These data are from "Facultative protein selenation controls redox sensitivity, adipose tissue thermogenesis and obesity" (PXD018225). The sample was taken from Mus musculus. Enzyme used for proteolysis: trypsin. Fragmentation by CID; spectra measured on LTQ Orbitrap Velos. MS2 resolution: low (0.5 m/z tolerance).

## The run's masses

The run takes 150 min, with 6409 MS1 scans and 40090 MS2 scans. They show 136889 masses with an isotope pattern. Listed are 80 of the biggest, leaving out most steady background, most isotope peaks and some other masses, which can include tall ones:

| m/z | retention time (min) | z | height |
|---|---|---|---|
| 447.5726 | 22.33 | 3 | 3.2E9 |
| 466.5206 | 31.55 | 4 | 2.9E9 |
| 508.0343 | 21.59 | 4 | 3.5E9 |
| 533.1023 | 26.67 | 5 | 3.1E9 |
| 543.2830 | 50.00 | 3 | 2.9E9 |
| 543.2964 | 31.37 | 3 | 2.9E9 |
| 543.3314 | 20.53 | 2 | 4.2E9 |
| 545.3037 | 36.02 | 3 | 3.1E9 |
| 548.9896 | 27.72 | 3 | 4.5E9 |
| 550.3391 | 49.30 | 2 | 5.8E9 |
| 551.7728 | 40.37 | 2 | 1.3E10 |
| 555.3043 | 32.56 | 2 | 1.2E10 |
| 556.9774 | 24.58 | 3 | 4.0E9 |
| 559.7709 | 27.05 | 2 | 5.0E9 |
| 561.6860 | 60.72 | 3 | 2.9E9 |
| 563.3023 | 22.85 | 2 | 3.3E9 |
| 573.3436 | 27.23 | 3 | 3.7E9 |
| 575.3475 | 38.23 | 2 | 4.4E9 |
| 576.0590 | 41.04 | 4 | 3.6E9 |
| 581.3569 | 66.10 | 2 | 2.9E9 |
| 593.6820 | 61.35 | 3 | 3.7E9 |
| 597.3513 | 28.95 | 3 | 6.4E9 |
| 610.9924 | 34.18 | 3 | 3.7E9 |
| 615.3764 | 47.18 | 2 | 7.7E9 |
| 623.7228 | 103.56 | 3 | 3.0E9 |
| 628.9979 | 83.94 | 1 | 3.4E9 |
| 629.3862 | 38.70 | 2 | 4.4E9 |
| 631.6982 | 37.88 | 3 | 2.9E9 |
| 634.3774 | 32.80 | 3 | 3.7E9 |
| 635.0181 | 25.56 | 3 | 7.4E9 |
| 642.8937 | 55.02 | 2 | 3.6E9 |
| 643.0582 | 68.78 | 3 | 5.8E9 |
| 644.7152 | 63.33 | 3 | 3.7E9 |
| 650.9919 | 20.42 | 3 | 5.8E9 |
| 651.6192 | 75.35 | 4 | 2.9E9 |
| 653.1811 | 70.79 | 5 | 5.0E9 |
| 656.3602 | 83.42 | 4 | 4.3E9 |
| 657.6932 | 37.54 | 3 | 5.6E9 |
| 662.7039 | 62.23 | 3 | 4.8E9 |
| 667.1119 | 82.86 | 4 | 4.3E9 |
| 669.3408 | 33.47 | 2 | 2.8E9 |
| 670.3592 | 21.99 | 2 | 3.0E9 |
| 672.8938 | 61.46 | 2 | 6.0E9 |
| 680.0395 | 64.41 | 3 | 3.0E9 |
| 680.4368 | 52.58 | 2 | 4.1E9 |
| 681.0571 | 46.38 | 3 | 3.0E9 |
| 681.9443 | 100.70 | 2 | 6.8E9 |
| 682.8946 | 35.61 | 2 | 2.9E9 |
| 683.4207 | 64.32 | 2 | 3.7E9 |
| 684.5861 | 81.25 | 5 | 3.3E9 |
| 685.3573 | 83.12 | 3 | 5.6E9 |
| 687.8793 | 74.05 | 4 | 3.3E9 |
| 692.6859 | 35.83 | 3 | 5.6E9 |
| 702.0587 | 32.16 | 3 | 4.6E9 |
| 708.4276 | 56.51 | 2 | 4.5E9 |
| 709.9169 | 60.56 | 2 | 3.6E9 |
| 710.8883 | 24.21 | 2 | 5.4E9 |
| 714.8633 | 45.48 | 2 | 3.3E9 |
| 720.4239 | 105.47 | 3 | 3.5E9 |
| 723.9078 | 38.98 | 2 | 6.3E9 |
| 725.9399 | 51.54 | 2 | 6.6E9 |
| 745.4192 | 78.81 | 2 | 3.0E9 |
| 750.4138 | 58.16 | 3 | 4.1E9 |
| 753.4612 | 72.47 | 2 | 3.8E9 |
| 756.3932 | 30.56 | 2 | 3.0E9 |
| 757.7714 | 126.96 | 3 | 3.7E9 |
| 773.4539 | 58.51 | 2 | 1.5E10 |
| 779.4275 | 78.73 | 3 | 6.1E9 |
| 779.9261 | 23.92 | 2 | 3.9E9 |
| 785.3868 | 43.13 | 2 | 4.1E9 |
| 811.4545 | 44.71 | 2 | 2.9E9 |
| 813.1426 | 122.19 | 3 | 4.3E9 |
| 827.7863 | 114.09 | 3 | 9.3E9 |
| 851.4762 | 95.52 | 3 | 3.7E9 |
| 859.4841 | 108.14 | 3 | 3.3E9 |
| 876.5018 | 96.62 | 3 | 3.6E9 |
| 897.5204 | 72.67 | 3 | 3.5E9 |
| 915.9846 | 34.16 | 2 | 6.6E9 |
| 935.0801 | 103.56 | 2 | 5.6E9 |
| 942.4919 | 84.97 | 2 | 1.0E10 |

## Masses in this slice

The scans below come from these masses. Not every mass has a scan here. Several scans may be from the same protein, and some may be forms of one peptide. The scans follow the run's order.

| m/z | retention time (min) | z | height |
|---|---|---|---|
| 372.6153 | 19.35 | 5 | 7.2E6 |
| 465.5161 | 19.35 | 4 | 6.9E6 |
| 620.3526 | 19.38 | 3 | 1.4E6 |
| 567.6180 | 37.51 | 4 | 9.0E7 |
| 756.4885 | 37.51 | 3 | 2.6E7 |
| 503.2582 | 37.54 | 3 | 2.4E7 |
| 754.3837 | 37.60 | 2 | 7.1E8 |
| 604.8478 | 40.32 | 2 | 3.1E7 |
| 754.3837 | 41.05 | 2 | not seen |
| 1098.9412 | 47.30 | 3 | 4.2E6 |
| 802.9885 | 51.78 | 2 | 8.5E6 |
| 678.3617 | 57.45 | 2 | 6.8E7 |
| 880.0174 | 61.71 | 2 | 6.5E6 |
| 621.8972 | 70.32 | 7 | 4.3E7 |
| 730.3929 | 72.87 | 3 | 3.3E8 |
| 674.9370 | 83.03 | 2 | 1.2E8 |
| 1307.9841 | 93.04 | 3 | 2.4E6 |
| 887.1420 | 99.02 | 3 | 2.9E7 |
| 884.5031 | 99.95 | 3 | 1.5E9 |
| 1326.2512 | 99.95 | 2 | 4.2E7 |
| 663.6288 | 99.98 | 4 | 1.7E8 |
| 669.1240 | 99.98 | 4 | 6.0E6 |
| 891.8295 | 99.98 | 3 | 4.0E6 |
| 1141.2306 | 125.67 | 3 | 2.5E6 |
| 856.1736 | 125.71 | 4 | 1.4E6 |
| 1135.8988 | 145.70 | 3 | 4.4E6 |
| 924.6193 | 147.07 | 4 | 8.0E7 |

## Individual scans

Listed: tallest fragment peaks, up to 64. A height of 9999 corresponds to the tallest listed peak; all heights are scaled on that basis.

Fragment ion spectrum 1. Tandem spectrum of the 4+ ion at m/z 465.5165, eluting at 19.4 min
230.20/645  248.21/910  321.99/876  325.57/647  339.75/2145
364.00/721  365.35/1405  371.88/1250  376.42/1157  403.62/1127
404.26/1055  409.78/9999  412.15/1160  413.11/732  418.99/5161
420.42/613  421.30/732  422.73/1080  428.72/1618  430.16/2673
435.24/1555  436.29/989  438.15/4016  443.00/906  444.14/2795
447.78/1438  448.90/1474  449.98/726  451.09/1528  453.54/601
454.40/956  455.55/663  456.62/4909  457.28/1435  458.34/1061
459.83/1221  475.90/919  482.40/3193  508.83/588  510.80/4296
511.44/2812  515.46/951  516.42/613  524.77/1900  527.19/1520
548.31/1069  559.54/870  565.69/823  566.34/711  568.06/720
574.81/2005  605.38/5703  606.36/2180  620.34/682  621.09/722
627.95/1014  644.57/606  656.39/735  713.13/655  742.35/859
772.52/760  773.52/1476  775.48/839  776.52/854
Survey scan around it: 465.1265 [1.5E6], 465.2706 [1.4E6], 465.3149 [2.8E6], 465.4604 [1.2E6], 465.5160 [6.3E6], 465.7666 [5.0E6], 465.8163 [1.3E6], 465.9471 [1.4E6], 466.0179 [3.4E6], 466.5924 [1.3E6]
Likeliest peptide: [+229.1629]-QASGRPHGPHGLFLR
Confidence in the match: confident, 99%
Source protein: GPI-anchor transamidase component GPAA1 (Gpaa1, Q9WTK3)
Annotated peaks: 435.24 is y3, 548.31 is y4, 605.38 is y5, 742.35 is y6, 420.42 is y7²⁺, 365.35 is b5²⁺, 482.40 is b7²⁺, 510.80 is b8²⁺, 559.54 is b9²⁺, 627.95 is b10²⁺, 418.99 is b10³⁺, 656.39 is b11²⁺, 438.15 is b11³⁺, 713.13 is b12²⁺, 448.90 is y8²⁺ or y12³⁺, 606.36 is y5 M+1

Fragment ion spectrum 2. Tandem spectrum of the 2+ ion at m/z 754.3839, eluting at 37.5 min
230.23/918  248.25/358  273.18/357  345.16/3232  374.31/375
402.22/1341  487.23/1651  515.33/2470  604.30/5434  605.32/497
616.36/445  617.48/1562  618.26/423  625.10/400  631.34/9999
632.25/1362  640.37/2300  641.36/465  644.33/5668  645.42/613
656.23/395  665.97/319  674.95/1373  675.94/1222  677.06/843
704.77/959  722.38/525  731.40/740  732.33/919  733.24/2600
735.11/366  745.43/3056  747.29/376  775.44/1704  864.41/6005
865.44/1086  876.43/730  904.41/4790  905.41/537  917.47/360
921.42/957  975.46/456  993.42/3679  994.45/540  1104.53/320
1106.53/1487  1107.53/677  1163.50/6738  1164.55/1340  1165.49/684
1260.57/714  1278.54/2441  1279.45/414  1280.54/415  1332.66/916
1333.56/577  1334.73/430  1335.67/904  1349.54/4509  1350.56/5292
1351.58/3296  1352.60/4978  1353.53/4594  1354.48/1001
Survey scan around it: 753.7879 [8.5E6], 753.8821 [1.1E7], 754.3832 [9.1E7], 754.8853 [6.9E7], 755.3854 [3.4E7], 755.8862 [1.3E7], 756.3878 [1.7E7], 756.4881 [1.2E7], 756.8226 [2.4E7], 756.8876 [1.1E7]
Likeliest peptide: [+229.1629]-DGLEMEK[+229.1629]C[+125.0477]
Confidence in the match: confident, 99%
Source protein: Translationally-controlled tumor protein (Tpt1, P63028)
Annotated peaks: 604.30 is y2, 733.24 is y3, 864.41 is y4, 993.42 is y5, 1106.53 is y6, 1163.50 is y7, 345.16 is b1, 402.22 is b2, 515.33 is b3, 644.33 is b4, 775.44 is b5, 904.41 is b6, 631.34 is b7²⁺, 975.46 is y5-H2O, 374.31 is a2, 487.23 is a3, 616.36 is a4, 747.29 is a5, 876.43 is a6, 745.43 is parent-H2O²⁺, 605.32 is y2 M+1, 645.42 is b4 M+1, 865.44 is y4 M+1, 905.41 is b6 M+1, 994.45 is y5 M+1, 1107.53 is y6 M+1, 1164.55 is y7 M+1

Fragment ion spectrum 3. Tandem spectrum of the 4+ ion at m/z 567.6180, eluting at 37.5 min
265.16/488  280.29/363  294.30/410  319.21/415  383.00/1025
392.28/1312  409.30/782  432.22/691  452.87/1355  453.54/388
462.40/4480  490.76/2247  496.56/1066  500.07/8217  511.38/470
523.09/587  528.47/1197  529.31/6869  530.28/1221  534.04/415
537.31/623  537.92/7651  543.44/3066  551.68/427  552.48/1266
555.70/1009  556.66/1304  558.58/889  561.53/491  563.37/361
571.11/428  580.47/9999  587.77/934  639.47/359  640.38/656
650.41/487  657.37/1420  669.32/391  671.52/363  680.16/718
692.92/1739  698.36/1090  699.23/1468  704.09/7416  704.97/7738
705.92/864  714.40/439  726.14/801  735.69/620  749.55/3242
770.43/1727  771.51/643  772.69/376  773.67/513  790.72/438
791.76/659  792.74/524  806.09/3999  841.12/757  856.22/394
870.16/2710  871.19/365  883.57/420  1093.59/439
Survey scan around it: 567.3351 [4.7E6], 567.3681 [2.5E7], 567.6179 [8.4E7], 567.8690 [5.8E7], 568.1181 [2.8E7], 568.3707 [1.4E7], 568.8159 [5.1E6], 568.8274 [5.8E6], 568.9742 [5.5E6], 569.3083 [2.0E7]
Likeliest peptide: [+229.1629]-K[+229.1629]TEK[+229.1629]PLILQPLGSR
Confidence in the match: confident, 99%
Source protein: CD2-associated protein (Cd2ap, Q9JLQ0)
Annotated peaks: 319.21 is y3, 432.22 is y4, 529.31 is y5, 265.16 is y5²⁺, 657.37 is y6, 770.43 is y7, 883.57 is y8, 1093.59 is y10, 726.14 is y11²⁺, 790.72 is y12²⁺, 841.12 is y13²⁺, 294.30 is b1²⁺, 409.30 is b3²⁺, 692.92 is b6²⁺, 749.55 is b7²⁺, 500.07 is b7³⁺, 806.09 is b8²⁺, 537.92 is b8³⁺, 870.16 is b9²⁺, 580.47 is b9³⁺, 511.38 is y5-H2O, 640.38 is y6-NH3, 671.52 is b2-NH3, 530.28 is y5 M+1, 771.51 is y7 M+1

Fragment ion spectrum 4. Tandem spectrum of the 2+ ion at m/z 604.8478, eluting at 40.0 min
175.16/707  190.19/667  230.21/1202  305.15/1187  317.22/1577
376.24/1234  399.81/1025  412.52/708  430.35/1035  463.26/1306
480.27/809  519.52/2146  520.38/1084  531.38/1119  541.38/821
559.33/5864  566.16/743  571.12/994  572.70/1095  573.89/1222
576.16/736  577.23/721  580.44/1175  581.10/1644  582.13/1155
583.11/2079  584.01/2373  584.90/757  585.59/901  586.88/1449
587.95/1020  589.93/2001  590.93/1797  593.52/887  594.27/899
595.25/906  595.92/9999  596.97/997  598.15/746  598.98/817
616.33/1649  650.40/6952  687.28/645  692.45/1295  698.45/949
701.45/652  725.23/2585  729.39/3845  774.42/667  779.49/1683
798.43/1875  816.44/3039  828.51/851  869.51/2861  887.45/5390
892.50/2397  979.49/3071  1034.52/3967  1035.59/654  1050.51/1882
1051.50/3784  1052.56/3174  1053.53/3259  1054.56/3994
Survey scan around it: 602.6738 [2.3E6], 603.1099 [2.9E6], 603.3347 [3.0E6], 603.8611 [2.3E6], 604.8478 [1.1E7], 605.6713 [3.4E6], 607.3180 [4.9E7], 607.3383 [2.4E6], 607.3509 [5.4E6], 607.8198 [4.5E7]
Likeliest peptide: [+229.1629]-SLEGLSAFR
Confidence in the match: confident, 99%
Source protein: Leucine-rich melanocyte differentiation-associated protein (Lrmda, Q9D9B4)
Annotated peaks: 175.16 is y1, 480.27 is y4, 650.40 is y6, 779.49 is y7, 892.50 is y8, 317.22 is b1, 430.35 is b2, 559.33 is b3, 616.33 is b4, 729.39 is b5, 816.44 is b6, 887.45 is b7, 1034.52 is b8, 305.15 is y2-NH3, 463.26 is y4-NH3, 576.16 is y5-NH3, 541.38 is b3-H2O, 798.43 is b6-H2O, 869.51 is b7-H2O, 531.38 is a3, 701.45 is a5, 595.92 is parent-H2O²⁺, 1035.59 is b8 M+1

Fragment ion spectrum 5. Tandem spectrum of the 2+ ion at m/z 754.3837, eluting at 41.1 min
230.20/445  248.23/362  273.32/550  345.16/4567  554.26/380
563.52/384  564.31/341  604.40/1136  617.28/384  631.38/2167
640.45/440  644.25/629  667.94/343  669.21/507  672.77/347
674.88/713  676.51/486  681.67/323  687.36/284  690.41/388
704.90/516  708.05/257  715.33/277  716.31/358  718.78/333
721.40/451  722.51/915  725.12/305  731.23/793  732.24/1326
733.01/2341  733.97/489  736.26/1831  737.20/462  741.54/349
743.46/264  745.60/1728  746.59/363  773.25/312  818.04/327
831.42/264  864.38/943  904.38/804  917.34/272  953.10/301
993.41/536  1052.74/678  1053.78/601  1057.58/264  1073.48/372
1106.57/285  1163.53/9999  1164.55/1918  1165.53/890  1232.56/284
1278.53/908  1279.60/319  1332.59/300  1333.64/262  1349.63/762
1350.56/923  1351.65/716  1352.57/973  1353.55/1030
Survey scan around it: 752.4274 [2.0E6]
The same precursor as scan 2, but 4 min later. Recurring here: that scan's b4, b6, b7²⁺, y2, y4, y5, y6 and y7.
Likeliest peptide: [+229.1629]-DGLEMEK[+229.1629]C[+125.0477]
Confidence in the match: confident, 99%
Source protein: Translationally-controlled tumor protein (Tpt1, P63028)
Annotated peaks: 604.40 is y2, 864.38 is y4, 993.41 is y5, 1106.57 is y6, 1163.53 is y7, 345.16 is b1, 644.25 is b4, 904.38 is b6, 631.38 is b7²⁺, 715.33 is y3-H2O, 716.31 is y3-NH3, 745.60 is parent-H2O²⁺, 1164.55 is y7 M+1

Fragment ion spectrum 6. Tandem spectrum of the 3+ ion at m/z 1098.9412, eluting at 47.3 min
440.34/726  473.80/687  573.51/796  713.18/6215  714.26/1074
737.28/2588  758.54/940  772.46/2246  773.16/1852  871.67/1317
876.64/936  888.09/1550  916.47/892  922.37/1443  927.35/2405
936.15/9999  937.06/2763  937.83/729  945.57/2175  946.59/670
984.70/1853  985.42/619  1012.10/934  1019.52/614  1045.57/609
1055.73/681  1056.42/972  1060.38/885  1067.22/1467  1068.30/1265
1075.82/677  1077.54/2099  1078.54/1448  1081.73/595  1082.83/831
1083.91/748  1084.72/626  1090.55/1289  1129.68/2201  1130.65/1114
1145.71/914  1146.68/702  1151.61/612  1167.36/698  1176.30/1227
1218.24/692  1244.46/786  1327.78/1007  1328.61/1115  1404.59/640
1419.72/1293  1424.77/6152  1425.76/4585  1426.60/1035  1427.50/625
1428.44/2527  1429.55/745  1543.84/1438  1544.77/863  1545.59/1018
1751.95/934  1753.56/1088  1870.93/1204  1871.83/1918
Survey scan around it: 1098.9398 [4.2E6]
Likeliest peptide: [+229.1629]-EQTTVK[+229.1629]PTEAPTEPPTPSPPPTIPPAR
Confidence in the match: fairly confident, 90%
Source protein: Collagen alpha-1(XII) chain (Col12a1, Q60847)
Annotated peaks: 440.34 is y4, 945.57 is y9, 1129.68 is y11, 1327.78 is y13, 1424.77 is y14, 713.18 is y14²⁺, 1751.95 is y17, 876.64 is y17²⁺, 1075.82 is y21²⁺, 1404.59 is y25²⁺, 1145.71 is b6, 573.51 is b6²⁺, 737.28 is b9²⁺, 1543.84 is b10, 772.46 is b10²⁺, 871.67 is b12²⁺, 1870.93 is b13, 936.15 is b13²⁺, 984.70 is b14²⁺, 1428.44 is b23²⁺, 1419.72 is b23-NH3²⁺ or b23-H2O²⁺, 946.59 is y9 M+1, 1130.65 is y11 M+1, 1146.68 is b6 M+1, 1425.76 is y14 M+1, 1544.77 is b10 M+1

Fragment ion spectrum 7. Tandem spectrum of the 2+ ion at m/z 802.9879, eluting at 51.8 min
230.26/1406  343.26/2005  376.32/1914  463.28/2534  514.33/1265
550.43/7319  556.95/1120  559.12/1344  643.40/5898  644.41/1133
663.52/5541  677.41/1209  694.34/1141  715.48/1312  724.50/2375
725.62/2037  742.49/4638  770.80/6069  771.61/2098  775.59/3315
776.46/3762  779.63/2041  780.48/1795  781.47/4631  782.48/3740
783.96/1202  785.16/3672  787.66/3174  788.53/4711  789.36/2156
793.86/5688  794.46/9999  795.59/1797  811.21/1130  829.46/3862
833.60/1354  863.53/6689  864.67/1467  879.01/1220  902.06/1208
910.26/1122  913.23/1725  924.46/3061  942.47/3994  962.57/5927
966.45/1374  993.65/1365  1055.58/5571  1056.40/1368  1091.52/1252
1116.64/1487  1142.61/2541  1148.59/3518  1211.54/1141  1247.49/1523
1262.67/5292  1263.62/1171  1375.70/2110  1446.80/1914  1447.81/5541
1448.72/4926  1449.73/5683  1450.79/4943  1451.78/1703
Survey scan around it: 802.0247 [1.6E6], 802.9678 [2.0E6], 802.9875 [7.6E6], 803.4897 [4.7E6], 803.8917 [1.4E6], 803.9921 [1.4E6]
Likeliest peptide: [+229.1629]-INGEVSIISSK[+229.1629]
Confidence in the match: confident, 99%
Source protein: CD2-associated protein (Cd2ap, Q9JLQ0)
Annotated peaks: 376.32 is y1, 463.28 is y2, 550.43 is y3, 663.52 is y4, 776.46 is y5, 863.53 is y6, 962.57 is y7, 1091.52 is y8, 1148.59 is y9, 1262.67 is y10, 343.26 is b1, 514.33 is b3, 643.40 is b4, 742.49 is b5, 829.46 is b6, 942.47 is b7, 1055.58 is b8, 1142.61 is b9, 793.86 is parent-H2O²⁺, 644.41 is b4 M+1, 864.67 is y6 M+1, 1056.40 is b8 M+1, 1263.62 is y10 M+1

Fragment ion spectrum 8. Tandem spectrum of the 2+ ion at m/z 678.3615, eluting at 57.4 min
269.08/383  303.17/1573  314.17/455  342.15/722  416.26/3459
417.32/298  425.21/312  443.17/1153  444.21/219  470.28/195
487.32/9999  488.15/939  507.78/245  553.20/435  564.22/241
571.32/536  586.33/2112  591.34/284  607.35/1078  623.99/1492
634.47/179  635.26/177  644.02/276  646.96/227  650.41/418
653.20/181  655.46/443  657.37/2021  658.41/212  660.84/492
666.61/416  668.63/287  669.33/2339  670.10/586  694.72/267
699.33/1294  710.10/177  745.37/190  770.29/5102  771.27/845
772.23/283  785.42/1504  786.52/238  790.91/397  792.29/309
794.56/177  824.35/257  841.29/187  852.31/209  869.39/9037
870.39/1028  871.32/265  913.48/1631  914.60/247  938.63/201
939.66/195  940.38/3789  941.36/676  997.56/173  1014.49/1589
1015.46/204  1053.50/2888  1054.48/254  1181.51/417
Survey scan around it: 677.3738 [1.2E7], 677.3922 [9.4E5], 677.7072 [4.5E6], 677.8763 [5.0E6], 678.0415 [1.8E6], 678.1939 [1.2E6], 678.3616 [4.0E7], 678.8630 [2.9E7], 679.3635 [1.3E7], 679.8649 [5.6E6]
Likeliest peptide: C[+125.0477]LTQQAVALQR
Confidence in the match: confident, 99%
Source protein: Clustered mitochondria protein homolog (Cluh, Q5SW19)
Annotated peaks: 303.17 is y2, 416.26 is y3, 487.32 is y4, 586.33 is y5, 657.37 is y6, 785.42 is y7, 913.48 is y8, 1014.49 is y9, 507.78 is y9²⁺, 342.15 is b2, 443.17 is b3, 571.32 is b4, 699.33 is b5, 770.29 is b6, 869.39 is b7, 940.38 is b8, 1053.50 is b9, 1181.51 is b10, 470.28 is y4-NH3, 425.21 is b3-H2O, 553.20 is b4-H2O, 852.31 is b7-NH3, 314.17 is a2, 669.33 is parent-H2O²⁺, 417.32 is y3 M+1, 444.21 is b3 M+1, 488.15 is y4 M+1, 658.41 is y6 M+1, 771.27 is b6 M+1, 786.52 is y7 M+1, 870.39 is b7 M+1, 914.60 is y8 M+1, 941.36 is b8 M+1, 1015.46 is y9 M+1, 1054.48 is b9 M+1

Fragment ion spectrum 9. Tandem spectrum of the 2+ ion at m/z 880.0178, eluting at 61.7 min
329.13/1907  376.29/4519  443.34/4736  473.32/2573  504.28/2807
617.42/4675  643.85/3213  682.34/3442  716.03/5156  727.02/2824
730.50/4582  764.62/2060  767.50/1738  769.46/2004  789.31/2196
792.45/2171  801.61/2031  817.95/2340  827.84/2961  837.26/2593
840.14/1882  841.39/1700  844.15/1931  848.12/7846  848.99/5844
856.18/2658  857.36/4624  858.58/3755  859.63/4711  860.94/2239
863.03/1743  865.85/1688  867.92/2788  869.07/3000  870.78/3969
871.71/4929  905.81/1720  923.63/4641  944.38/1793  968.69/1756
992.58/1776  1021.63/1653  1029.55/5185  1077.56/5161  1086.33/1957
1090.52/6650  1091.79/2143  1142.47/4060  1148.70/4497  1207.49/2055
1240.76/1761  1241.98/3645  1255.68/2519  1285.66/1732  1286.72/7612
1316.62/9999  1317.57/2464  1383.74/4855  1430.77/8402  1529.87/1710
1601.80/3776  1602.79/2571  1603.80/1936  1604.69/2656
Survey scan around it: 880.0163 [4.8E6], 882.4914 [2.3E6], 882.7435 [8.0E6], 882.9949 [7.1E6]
Likeliest peptide: [+229.1629]-VNPAASMEIIQK[+229.1629]
Confidence in the match: confident, 99%
Source protein: Bifunctional heparan sulfate N-deacetylase/N-sulfotransferase 2 (Ndst2, P52850)
Annotated peaks: 376.29 is y1, 504.28 is y2, 617.42 is y3, 730.50 is y4, 859.63 is y5, 1077.56 is y7, 1148.70 is y8, 1316.62 is y10, 1430.77 is y11, 716.03 is y11²⁺, 329.13 is b1, 443.34 is b2, 682.34 is b5, 769.46 is b6, 1029.55 is b8, 1142.47 is b9, 1255.68 is b10, 1383.74 is b11, 870.78 is parent-H2O²⁺, 1317.57 is y10 M+1

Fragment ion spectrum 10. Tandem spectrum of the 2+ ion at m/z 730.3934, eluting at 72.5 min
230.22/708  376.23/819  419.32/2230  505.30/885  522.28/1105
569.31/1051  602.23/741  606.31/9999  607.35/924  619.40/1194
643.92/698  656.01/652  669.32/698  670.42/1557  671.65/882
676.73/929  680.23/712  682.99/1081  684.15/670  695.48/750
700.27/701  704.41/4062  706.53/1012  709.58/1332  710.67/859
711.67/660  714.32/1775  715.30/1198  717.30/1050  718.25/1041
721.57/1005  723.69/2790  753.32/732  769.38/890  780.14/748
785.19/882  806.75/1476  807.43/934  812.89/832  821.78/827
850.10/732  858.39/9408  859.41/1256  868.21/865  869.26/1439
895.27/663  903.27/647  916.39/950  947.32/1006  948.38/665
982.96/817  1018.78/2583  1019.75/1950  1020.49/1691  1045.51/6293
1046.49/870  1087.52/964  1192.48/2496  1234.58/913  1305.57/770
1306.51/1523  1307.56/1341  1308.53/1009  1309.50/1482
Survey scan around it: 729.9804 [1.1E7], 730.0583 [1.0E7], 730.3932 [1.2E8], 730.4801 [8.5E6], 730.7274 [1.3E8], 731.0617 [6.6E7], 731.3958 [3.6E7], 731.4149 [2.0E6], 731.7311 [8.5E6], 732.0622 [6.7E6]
Likeliest peptide: not identified

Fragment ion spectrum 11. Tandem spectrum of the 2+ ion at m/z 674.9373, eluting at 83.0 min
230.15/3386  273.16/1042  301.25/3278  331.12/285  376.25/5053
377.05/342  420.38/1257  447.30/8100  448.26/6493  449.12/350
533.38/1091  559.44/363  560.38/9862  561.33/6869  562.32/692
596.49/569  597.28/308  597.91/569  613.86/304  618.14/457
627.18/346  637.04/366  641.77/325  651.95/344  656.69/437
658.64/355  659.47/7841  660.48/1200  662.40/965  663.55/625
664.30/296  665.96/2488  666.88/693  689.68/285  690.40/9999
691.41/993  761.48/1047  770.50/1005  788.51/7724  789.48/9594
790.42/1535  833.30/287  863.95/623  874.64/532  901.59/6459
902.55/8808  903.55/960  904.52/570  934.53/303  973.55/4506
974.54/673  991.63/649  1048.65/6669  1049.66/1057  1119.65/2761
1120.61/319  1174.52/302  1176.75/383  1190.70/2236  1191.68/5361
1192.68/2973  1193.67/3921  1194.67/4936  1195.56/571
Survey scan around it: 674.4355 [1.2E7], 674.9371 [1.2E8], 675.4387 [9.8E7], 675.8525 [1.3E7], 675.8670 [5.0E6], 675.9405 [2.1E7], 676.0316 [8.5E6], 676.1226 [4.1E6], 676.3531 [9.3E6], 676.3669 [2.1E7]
Likeliest peptide: [+229.1629]-AFLEVLAK[+229.1629]
Confidence in the match: confident, 99%
Source protein: Collagen alpha-1(XII) chain (Col12a1, Q60847)
Annotated peaks: 376.25 is y1, 447.30 is y2, 560.38 is y3, 659.47 is y4, 788.51 is y5, 901.59 is y6, 1048.65 is y7, 301.25 is b1, 690.40 is b4, 789.48 is b5, 902.55 is b6, 973.55 is b7, 770.50 is y5-H2O, 273.16 is a1, 420.38 is a2, 533.38 is a3, 662.40 is a4, 761.48 is a5, 874.64 is a6, 665.96 is parent-H2O²⁺, 377.05 is y1 M+1, 660.48 is y4 M+1, 691.41 is b4 M+1, 790.42 is b5 M+1, 903.55 is b6 M+1, 974.54 is b7 M+1, 1049.66 is y7 M+1

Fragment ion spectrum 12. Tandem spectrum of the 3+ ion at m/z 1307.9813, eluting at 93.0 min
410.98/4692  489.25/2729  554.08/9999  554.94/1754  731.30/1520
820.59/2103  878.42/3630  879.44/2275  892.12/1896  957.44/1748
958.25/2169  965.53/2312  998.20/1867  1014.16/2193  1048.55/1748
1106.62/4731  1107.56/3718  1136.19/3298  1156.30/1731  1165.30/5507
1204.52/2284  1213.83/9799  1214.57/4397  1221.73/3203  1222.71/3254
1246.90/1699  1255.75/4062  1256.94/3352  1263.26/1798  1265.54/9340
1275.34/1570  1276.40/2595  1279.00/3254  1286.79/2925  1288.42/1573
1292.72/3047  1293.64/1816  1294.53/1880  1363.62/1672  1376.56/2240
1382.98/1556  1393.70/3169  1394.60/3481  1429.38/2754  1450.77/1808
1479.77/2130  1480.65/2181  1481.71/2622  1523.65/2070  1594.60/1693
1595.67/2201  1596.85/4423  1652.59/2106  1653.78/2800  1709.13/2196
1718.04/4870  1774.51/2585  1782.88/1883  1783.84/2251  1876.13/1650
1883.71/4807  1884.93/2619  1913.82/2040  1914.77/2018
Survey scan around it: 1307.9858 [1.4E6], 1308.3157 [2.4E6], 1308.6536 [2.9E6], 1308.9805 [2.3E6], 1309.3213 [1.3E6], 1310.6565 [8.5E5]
Likeliest peptide: [+229.1629]-GSDELFSTC[+125.0477]VSNGPFIMSSSASAAN[+0.9840]GNDSK[+229.1629]K[+229.1629]
Confidence in the match: fairly confident, 90%
Also possible: [+229.1629]-GSDELFSTC[+125.0477]VSNGPFIMSSSASAANGN[+0.9840]DSK[+229.1629]K[+229.1629], doubtful, 5%
Localization is not certain.
Source protein: Polypyrimidine tract-binding protein 1 (Ptbp1, P17225)
Annotated peaks (best match): 820.59 is y3, 410.98 is y3²⁺, 1106.62 is y6, 554.08 is y6²⁺, 1221.73 is y7, 1292.72 is y8, 1363.62 is y9, 1450.77 is y10, 1782.88 is y14, 892.12 is y14²⁺, 1913.82 is y15, 957.44 is y15²⁺, 1014.16 is y16²⁺, 1136.19 is y18²⁺, 1265.54 is y21²⁺, 489.25 is b3, 731.30 is b5, 878.42 is b6, 965.53 is b7, 1294.53 is b9, 1393.70 is b10, 1480.65 is b11, 1594.60 is b12, 1595.67 is b29²⁺, 1048.55 is b8-H2O, 879.44 is b6 M+1, 1107.56 is y6 M+1, 1293.64 is y8 M+1, 1783.84 is y14 M+1, 1914.77 is y15 M+1

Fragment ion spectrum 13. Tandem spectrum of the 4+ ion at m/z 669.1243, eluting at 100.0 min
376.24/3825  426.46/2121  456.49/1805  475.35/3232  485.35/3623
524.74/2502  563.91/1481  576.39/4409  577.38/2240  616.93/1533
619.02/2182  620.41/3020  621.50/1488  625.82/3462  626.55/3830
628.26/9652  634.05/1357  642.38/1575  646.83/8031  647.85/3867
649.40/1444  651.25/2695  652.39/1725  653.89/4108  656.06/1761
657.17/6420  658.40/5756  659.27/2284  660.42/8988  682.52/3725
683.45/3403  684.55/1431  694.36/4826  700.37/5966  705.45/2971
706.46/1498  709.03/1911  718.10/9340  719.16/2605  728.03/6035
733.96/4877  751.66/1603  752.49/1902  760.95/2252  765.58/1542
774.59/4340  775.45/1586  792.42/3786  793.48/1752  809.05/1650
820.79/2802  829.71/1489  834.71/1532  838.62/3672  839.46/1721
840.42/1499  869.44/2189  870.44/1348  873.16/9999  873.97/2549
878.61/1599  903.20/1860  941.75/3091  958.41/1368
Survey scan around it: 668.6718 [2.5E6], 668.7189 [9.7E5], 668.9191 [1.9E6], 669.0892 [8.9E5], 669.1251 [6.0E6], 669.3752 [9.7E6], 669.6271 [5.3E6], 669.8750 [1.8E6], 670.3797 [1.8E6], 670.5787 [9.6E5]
Likeliest peptide: [+229.1629]-ALAPTWEQLALGLEHSETVK[+229.1629] with a sodium ion in place of a proton (+21.982 Da); the site is not settled
Confidence in the match: fairly confident, 90%
Source protein: Thioredoxin domain-containing protein 5 (Txndc5, Q91W90)
Annotated peaks: 376.24 is y1, 475.35 is y2, 576.39 is y3, 705.45 is y4, 792.42 is y5, 682.52 is y10²⁺, 718.10 is y11²⁺, 774.59 is y12²⁺, 838.62 is y13²⁺, 903.20 is y14²⁺, 485.35 is b3, 869.44 is b6, 656.06 is b10²⁺, 873.16 is b14²⁺, 941.75 is b15²⁺, 577.38 is y3 M+1, 706.46 is y4 M+1, 793.48 is y5 M+1, 870.44 is b6 M+1

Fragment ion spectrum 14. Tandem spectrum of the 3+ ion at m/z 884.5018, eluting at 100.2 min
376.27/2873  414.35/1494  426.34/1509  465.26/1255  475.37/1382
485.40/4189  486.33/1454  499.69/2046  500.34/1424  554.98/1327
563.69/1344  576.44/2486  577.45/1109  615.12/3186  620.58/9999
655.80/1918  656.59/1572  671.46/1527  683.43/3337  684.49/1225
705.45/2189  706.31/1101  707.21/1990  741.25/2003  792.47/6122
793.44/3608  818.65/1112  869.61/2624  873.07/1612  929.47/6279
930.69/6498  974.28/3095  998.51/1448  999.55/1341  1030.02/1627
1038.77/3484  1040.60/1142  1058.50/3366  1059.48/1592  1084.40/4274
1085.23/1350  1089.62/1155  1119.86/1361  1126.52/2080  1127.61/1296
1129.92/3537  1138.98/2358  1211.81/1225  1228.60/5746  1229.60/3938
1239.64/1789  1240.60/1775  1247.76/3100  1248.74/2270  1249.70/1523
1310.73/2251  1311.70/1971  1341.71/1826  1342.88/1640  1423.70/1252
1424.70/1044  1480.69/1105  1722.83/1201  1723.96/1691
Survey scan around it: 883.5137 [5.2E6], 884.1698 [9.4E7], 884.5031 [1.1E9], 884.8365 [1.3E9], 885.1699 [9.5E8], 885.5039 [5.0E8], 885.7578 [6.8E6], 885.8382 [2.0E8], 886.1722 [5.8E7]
Relative to scan 13, the neutral mass is about 21.98 Da lighter. The peaks in common include that scan's b3, b6, b10²⁺, y1, y2, y3, y4 and y5. Shifted by that mass, divided by the ion's charge: that scan's b15²⁺ to 930.69, y10²⁺ to 671.46, y11²⁺ to 707.21.
Likeliest peptide: [+229.1629]-ALAPTWEQLALGLEHSETVK[+229.1629]
Confidence in the match: confident, 99%
Source protein: Thioredoxin domain-containing protein 5 (Txndc5, Q91W90)
Annotated peaks: 376.27 is y1, 475.37 is y2, 576.44 is y3, 705.45 is y4, 792.47 is y5, 929.47 is y6, 465.26 is y6²⁺, 1058.50 is y7, 1228.60 is y9, 615.12 is y9²⁺, 1341.71 is y10, 671.46 is y10²⁺, 707.21 is y11²⁺, 1084.40 is y17²⁺, 1119.86 is y18²⁺, 414.35 is b2, 485.40 is b3, 683.43 is b5, 869.61 is b6, 998.51 is b7, 1126.52 is b8, 1239.64 is b9, 620.58 is b9²⁺, 1310.73 is b10, 655.80 is b10²⁺, 1423.70 is b11, 1480.69 is b12, 1722.83 is b14, 930.69 is b15²⁺, 974.28 is b16²⁺, 1038.77 is b17²⁺, 1138.98 is b19²⁺, 1040.60 is y7-H2O, 818.65 is y13-H2O²⁺, 486.33 is b3 M+1, 577.45 is y3 M+1, 684.49 is b5 M+1, 706.31 is y4 M+1, 793.44 is y5 M+1, 1059.48 is y7 M+1, 1127.61 is b8 M+1, 1229.60 is y9 M+1, 1311.70 is b10 M+1, 1342.88 is y10 M+1, 1424.70 is b11 M+1

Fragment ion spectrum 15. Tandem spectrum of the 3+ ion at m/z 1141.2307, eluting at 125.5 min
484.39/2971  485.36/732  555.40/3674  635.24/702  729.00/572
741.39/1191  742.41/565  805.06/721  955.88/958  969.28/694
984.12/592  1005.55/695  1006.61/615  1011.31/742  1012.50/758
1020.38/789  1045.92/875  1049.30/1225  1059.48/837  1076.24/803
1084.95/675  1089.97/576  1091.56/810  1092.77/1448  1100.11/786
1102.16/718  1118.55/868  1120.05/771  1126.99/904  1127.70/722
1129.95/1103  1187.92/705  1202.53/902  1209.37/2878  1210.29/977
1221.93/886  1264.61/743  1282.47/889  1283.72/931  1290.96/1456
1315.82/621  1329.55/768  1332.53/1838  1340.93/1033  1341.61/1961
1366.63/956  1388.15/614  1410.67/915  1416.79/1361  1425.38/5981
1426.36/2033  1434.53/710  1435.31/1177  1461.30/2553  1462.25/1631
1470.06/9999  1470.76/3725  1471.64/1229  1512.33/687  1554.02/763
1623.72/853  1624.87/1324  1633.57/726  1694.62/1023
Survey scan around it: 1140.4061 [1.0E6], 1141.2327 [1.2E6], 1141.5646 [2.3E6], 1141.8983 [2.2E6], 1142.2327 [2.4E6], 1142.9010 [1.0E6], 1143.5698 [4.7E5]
Likeliest peptide: [+229.1629]-NQAFIEM[+15.9949]NTEEAANTMVNYYTSVAPVLR
Confidence in the match: fairly confident, 85%
Source protein: Polypyrimidine tract-binding protein 1 (Ptbp1, P17225)
Annotated peaks: 484.39 is y4, 555.40 is y5, 741.39 is y7, 1005.55 is y9, 1282.47 is y11, 1366.63 is y24²⁺, 1623.72 is b12, 1694.62 is b13, 955.88 is b15²⁺, 1127.70 is b18²⁺, 1209.37 is b19²⁺, 1290.96 is b20²⁺, 1340.93 is b21²⁺, 1470.06 is b24²⁺, 1264.61 is y11-H2O, 1118.55 is b18-H2O²⁺, 1425.38 is b23-H2O²⁺, 485.36 is y4 M+1, 742.41 is y7 M+1

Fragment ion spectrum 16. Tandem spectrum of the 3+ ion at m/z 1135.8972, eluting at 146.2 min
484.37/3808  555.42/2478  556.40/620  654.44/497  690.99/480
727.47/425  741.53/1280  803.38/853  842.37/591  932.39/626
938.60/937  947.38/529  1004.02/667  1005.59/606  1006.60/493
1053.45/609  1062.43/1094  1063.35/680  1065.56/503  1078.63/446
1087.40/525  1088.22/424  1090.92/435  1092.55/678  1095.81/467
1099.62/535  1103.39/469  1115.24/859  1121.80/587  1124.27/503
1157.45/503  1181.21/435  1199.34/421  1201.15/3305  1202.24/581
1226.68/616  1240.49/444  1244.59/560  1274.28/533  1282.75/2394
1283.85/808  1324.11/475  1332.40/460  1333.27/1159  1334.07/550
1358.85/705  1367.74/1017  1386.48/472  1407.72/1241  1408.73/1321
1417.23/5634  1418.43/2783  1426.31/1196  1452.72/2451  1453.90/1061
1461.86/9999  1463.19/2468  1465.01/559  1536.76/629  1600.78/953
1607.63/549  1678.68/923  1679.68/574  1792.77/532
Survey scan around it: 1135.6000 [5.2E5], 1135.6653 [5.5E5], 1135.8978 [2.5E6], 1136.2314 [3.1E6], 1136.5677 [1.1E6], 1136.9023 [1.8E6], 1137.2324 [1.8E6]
Compared with scan 15, the neutral mass is about 16.00 Da lighter. Recurring here: scan 15's y4, y5, y7, y9 and y11. Shifted by that mass, divided by the ion's charge: that scan's b19²⁺ to 1201.15, b21²⁺ to 1333.27, b24²⁺ to 1461.86, y24²⁺ to 1358.85.
Likeliest peptide: [+229.1629]-NQAFIEMNTEEAANTMVNYYTSVAPVLR
Confidence in the match: confident, 99%
Source protein: Polypyrimidine tract-binding protein 1 (Ptbp1, P17225)
Annotated peaks: 484.37 is y4, 555.42 is y5, 654.44 is y6, 741.53 is y7, 1005.59 is y9, 1282.75 is y11, 1115.24 is y20²⁺, 1358.85 is y24²⁺, 803.38 is b5, 932.39 is b6, 1407.72 is b10, 1536.76 is b11, 1792.77 is b14, 1062.43 is b17²⁺, 1201.15 is b19²⁺, 1333.27 is b21²⁺, 1426.31 is b23²⁺, 1461.86 is b24²⁺, 938.60 is b15-H2O²⁺, 1004.02 is b16-H2O²⁺, 1324.11 is b21-H2O²⁺, 1367.74 is b22-H2O²⁺, 1417.23 is b23-H2O²⁺, 1452.72 is b24-H2O²⁺, 556.40 is y5 M+1, 1006.60 is y9 M+1, 1283.85 is y11 M+1, 1408.73 is b10 M+1

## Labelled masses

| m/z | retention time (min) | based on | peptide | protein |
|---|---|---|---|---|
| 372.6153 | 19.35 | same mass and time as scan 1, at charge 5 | [+229.1629]-QASGRPHGPHGLFLR | Gpaa1 |
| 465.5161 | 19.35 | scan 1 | [+229.1629]-QASGRPHGPHGLFLR | Gpaa1 |
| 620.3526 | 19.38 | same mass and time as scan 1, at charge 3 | [+229.1629]-QASGRPHGPHGLFLR | Gpaa1 |
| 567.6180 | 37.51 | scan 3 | [+229.1629]-K[+229.1629]TEK[+229.1629]PLILQPLGSR | Cd2ap |
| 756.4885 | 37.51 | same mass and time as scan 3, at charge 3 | [+229.1629]-K[+229.1629]TEK[+229.1629]PLILQPLGSR | Cd2ap |
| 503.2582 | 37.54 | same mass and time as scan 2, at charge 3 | [+229.1629]-DGLEMEK[+229.1629]C[+125.0477] | Tpt1 |
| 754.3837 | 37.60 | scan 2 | [+229.1629]-DGLEMEK[+229.1629]C[+125.0477] | Tpt1 |
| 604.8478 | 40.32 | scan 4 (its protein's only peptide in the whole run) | [+229.1629]-SLEGLSAFR | Lrmda (rests on one peptide) |
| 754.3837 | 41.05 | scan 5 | [+229.1629]-DGLEMEK[+229.1629]C[+125.0477] | Tpt1 |
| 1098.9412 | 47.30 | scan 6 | [+229.1629]-EQTTVK[+229.1629]PTEAPTEPPTPSPPPTIPPAR | Col12a1 |
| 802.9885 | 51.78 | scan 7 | [+229.1629]-INGEVSIISSK[+229.1629] | Cd2ap |
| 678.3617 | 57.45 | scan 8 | C[+125.0477]LTQQAVALQR | Cluh |
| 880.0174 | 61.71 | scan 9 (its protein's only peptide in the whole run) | [+229.1629]-VNPAASMEIIQK[+229.1629] | Ndst2 (rests on one peptide) |
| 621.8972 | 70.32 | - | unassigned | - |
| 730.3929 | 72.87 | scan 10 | unassigned | - |
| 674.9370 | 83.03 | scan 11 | [+229.1629]-AFLEVLAK[+229.1629] | Col12a1 |
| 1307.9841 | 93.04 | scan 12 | [+229.1629]-GSDELFSTC[+125.0477]VSNGPFIMSSSASAAN[+0.9840]GNDSK[+229.1629]K[+229.1629] (site uncertain) | Ptbp1 |
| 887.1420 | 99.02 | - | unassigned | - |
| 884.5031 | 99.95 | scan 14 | [+229.1629]-ALAPTWEQLALGLEHSETVK[+229.1629] | Txndc5 |
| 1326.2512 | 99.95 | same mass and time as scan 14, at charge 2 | [+229.1629]-ALAPTWEQLALGLEHSETVK[+229.1629] | Txndc5 |
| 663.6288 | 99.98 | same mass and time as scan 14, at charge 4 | [+229.1629]-ALAPTWEQLALGLEHSETVK[+229.1629] | Txndc5 |
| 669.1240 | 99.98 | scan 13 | [+229.1629]-ALAPTWEQLALGLEHSETVK[+229.1629] with a sodium ion in place of a proton (+21.982 Da) (unlocalised) | Txndc5 |
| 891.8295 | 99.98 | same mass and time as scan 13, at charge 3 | [+229.1629]-ALAPTWEQLALGLEHSETVK[+229.1629] with a sodium ion in place of a proton (+21.982 Da); the site is not settled | Txndc5 |
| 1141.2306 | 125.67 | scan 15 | [+229.1629]-NQAFIEM[+15.9949]NTEEAANTMVNYYTSVAPVLR | Ptbp1 |
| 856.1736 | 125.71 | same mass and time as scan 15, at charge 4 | [+229.1629]-NQAFIEM[+15.9949]NTEEAANTMVNYYTSVAPVLR | Ptbp1 |
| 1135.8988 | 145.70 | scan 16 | [+229.1629]-NQAFIEMNTEEAANTMVNYYTSVAPVLR | Ptbp1 |
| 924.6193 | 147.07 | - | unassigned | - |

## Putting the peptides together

- Scans 3 and 7: 2 peptides of CD2-associated protein (Cd2ap, Q9JLQ0). These scans cover residues 240-253 and 426-436 of its 637 residues.
- Scans 6 and 11: 2 peptides of Collagen alpha-1(XII) chain (Col12a1, Q60847). These scans cover residues 461-468 and 2290-2316 of its 3120 residues.
- Scans 12, 15 and 16: 2 peptides of Polypyrimidine tract-binding protein 1 (Ptbp1, P17225). These scans cover residues 15-45 and 94-121 of its 555 residues.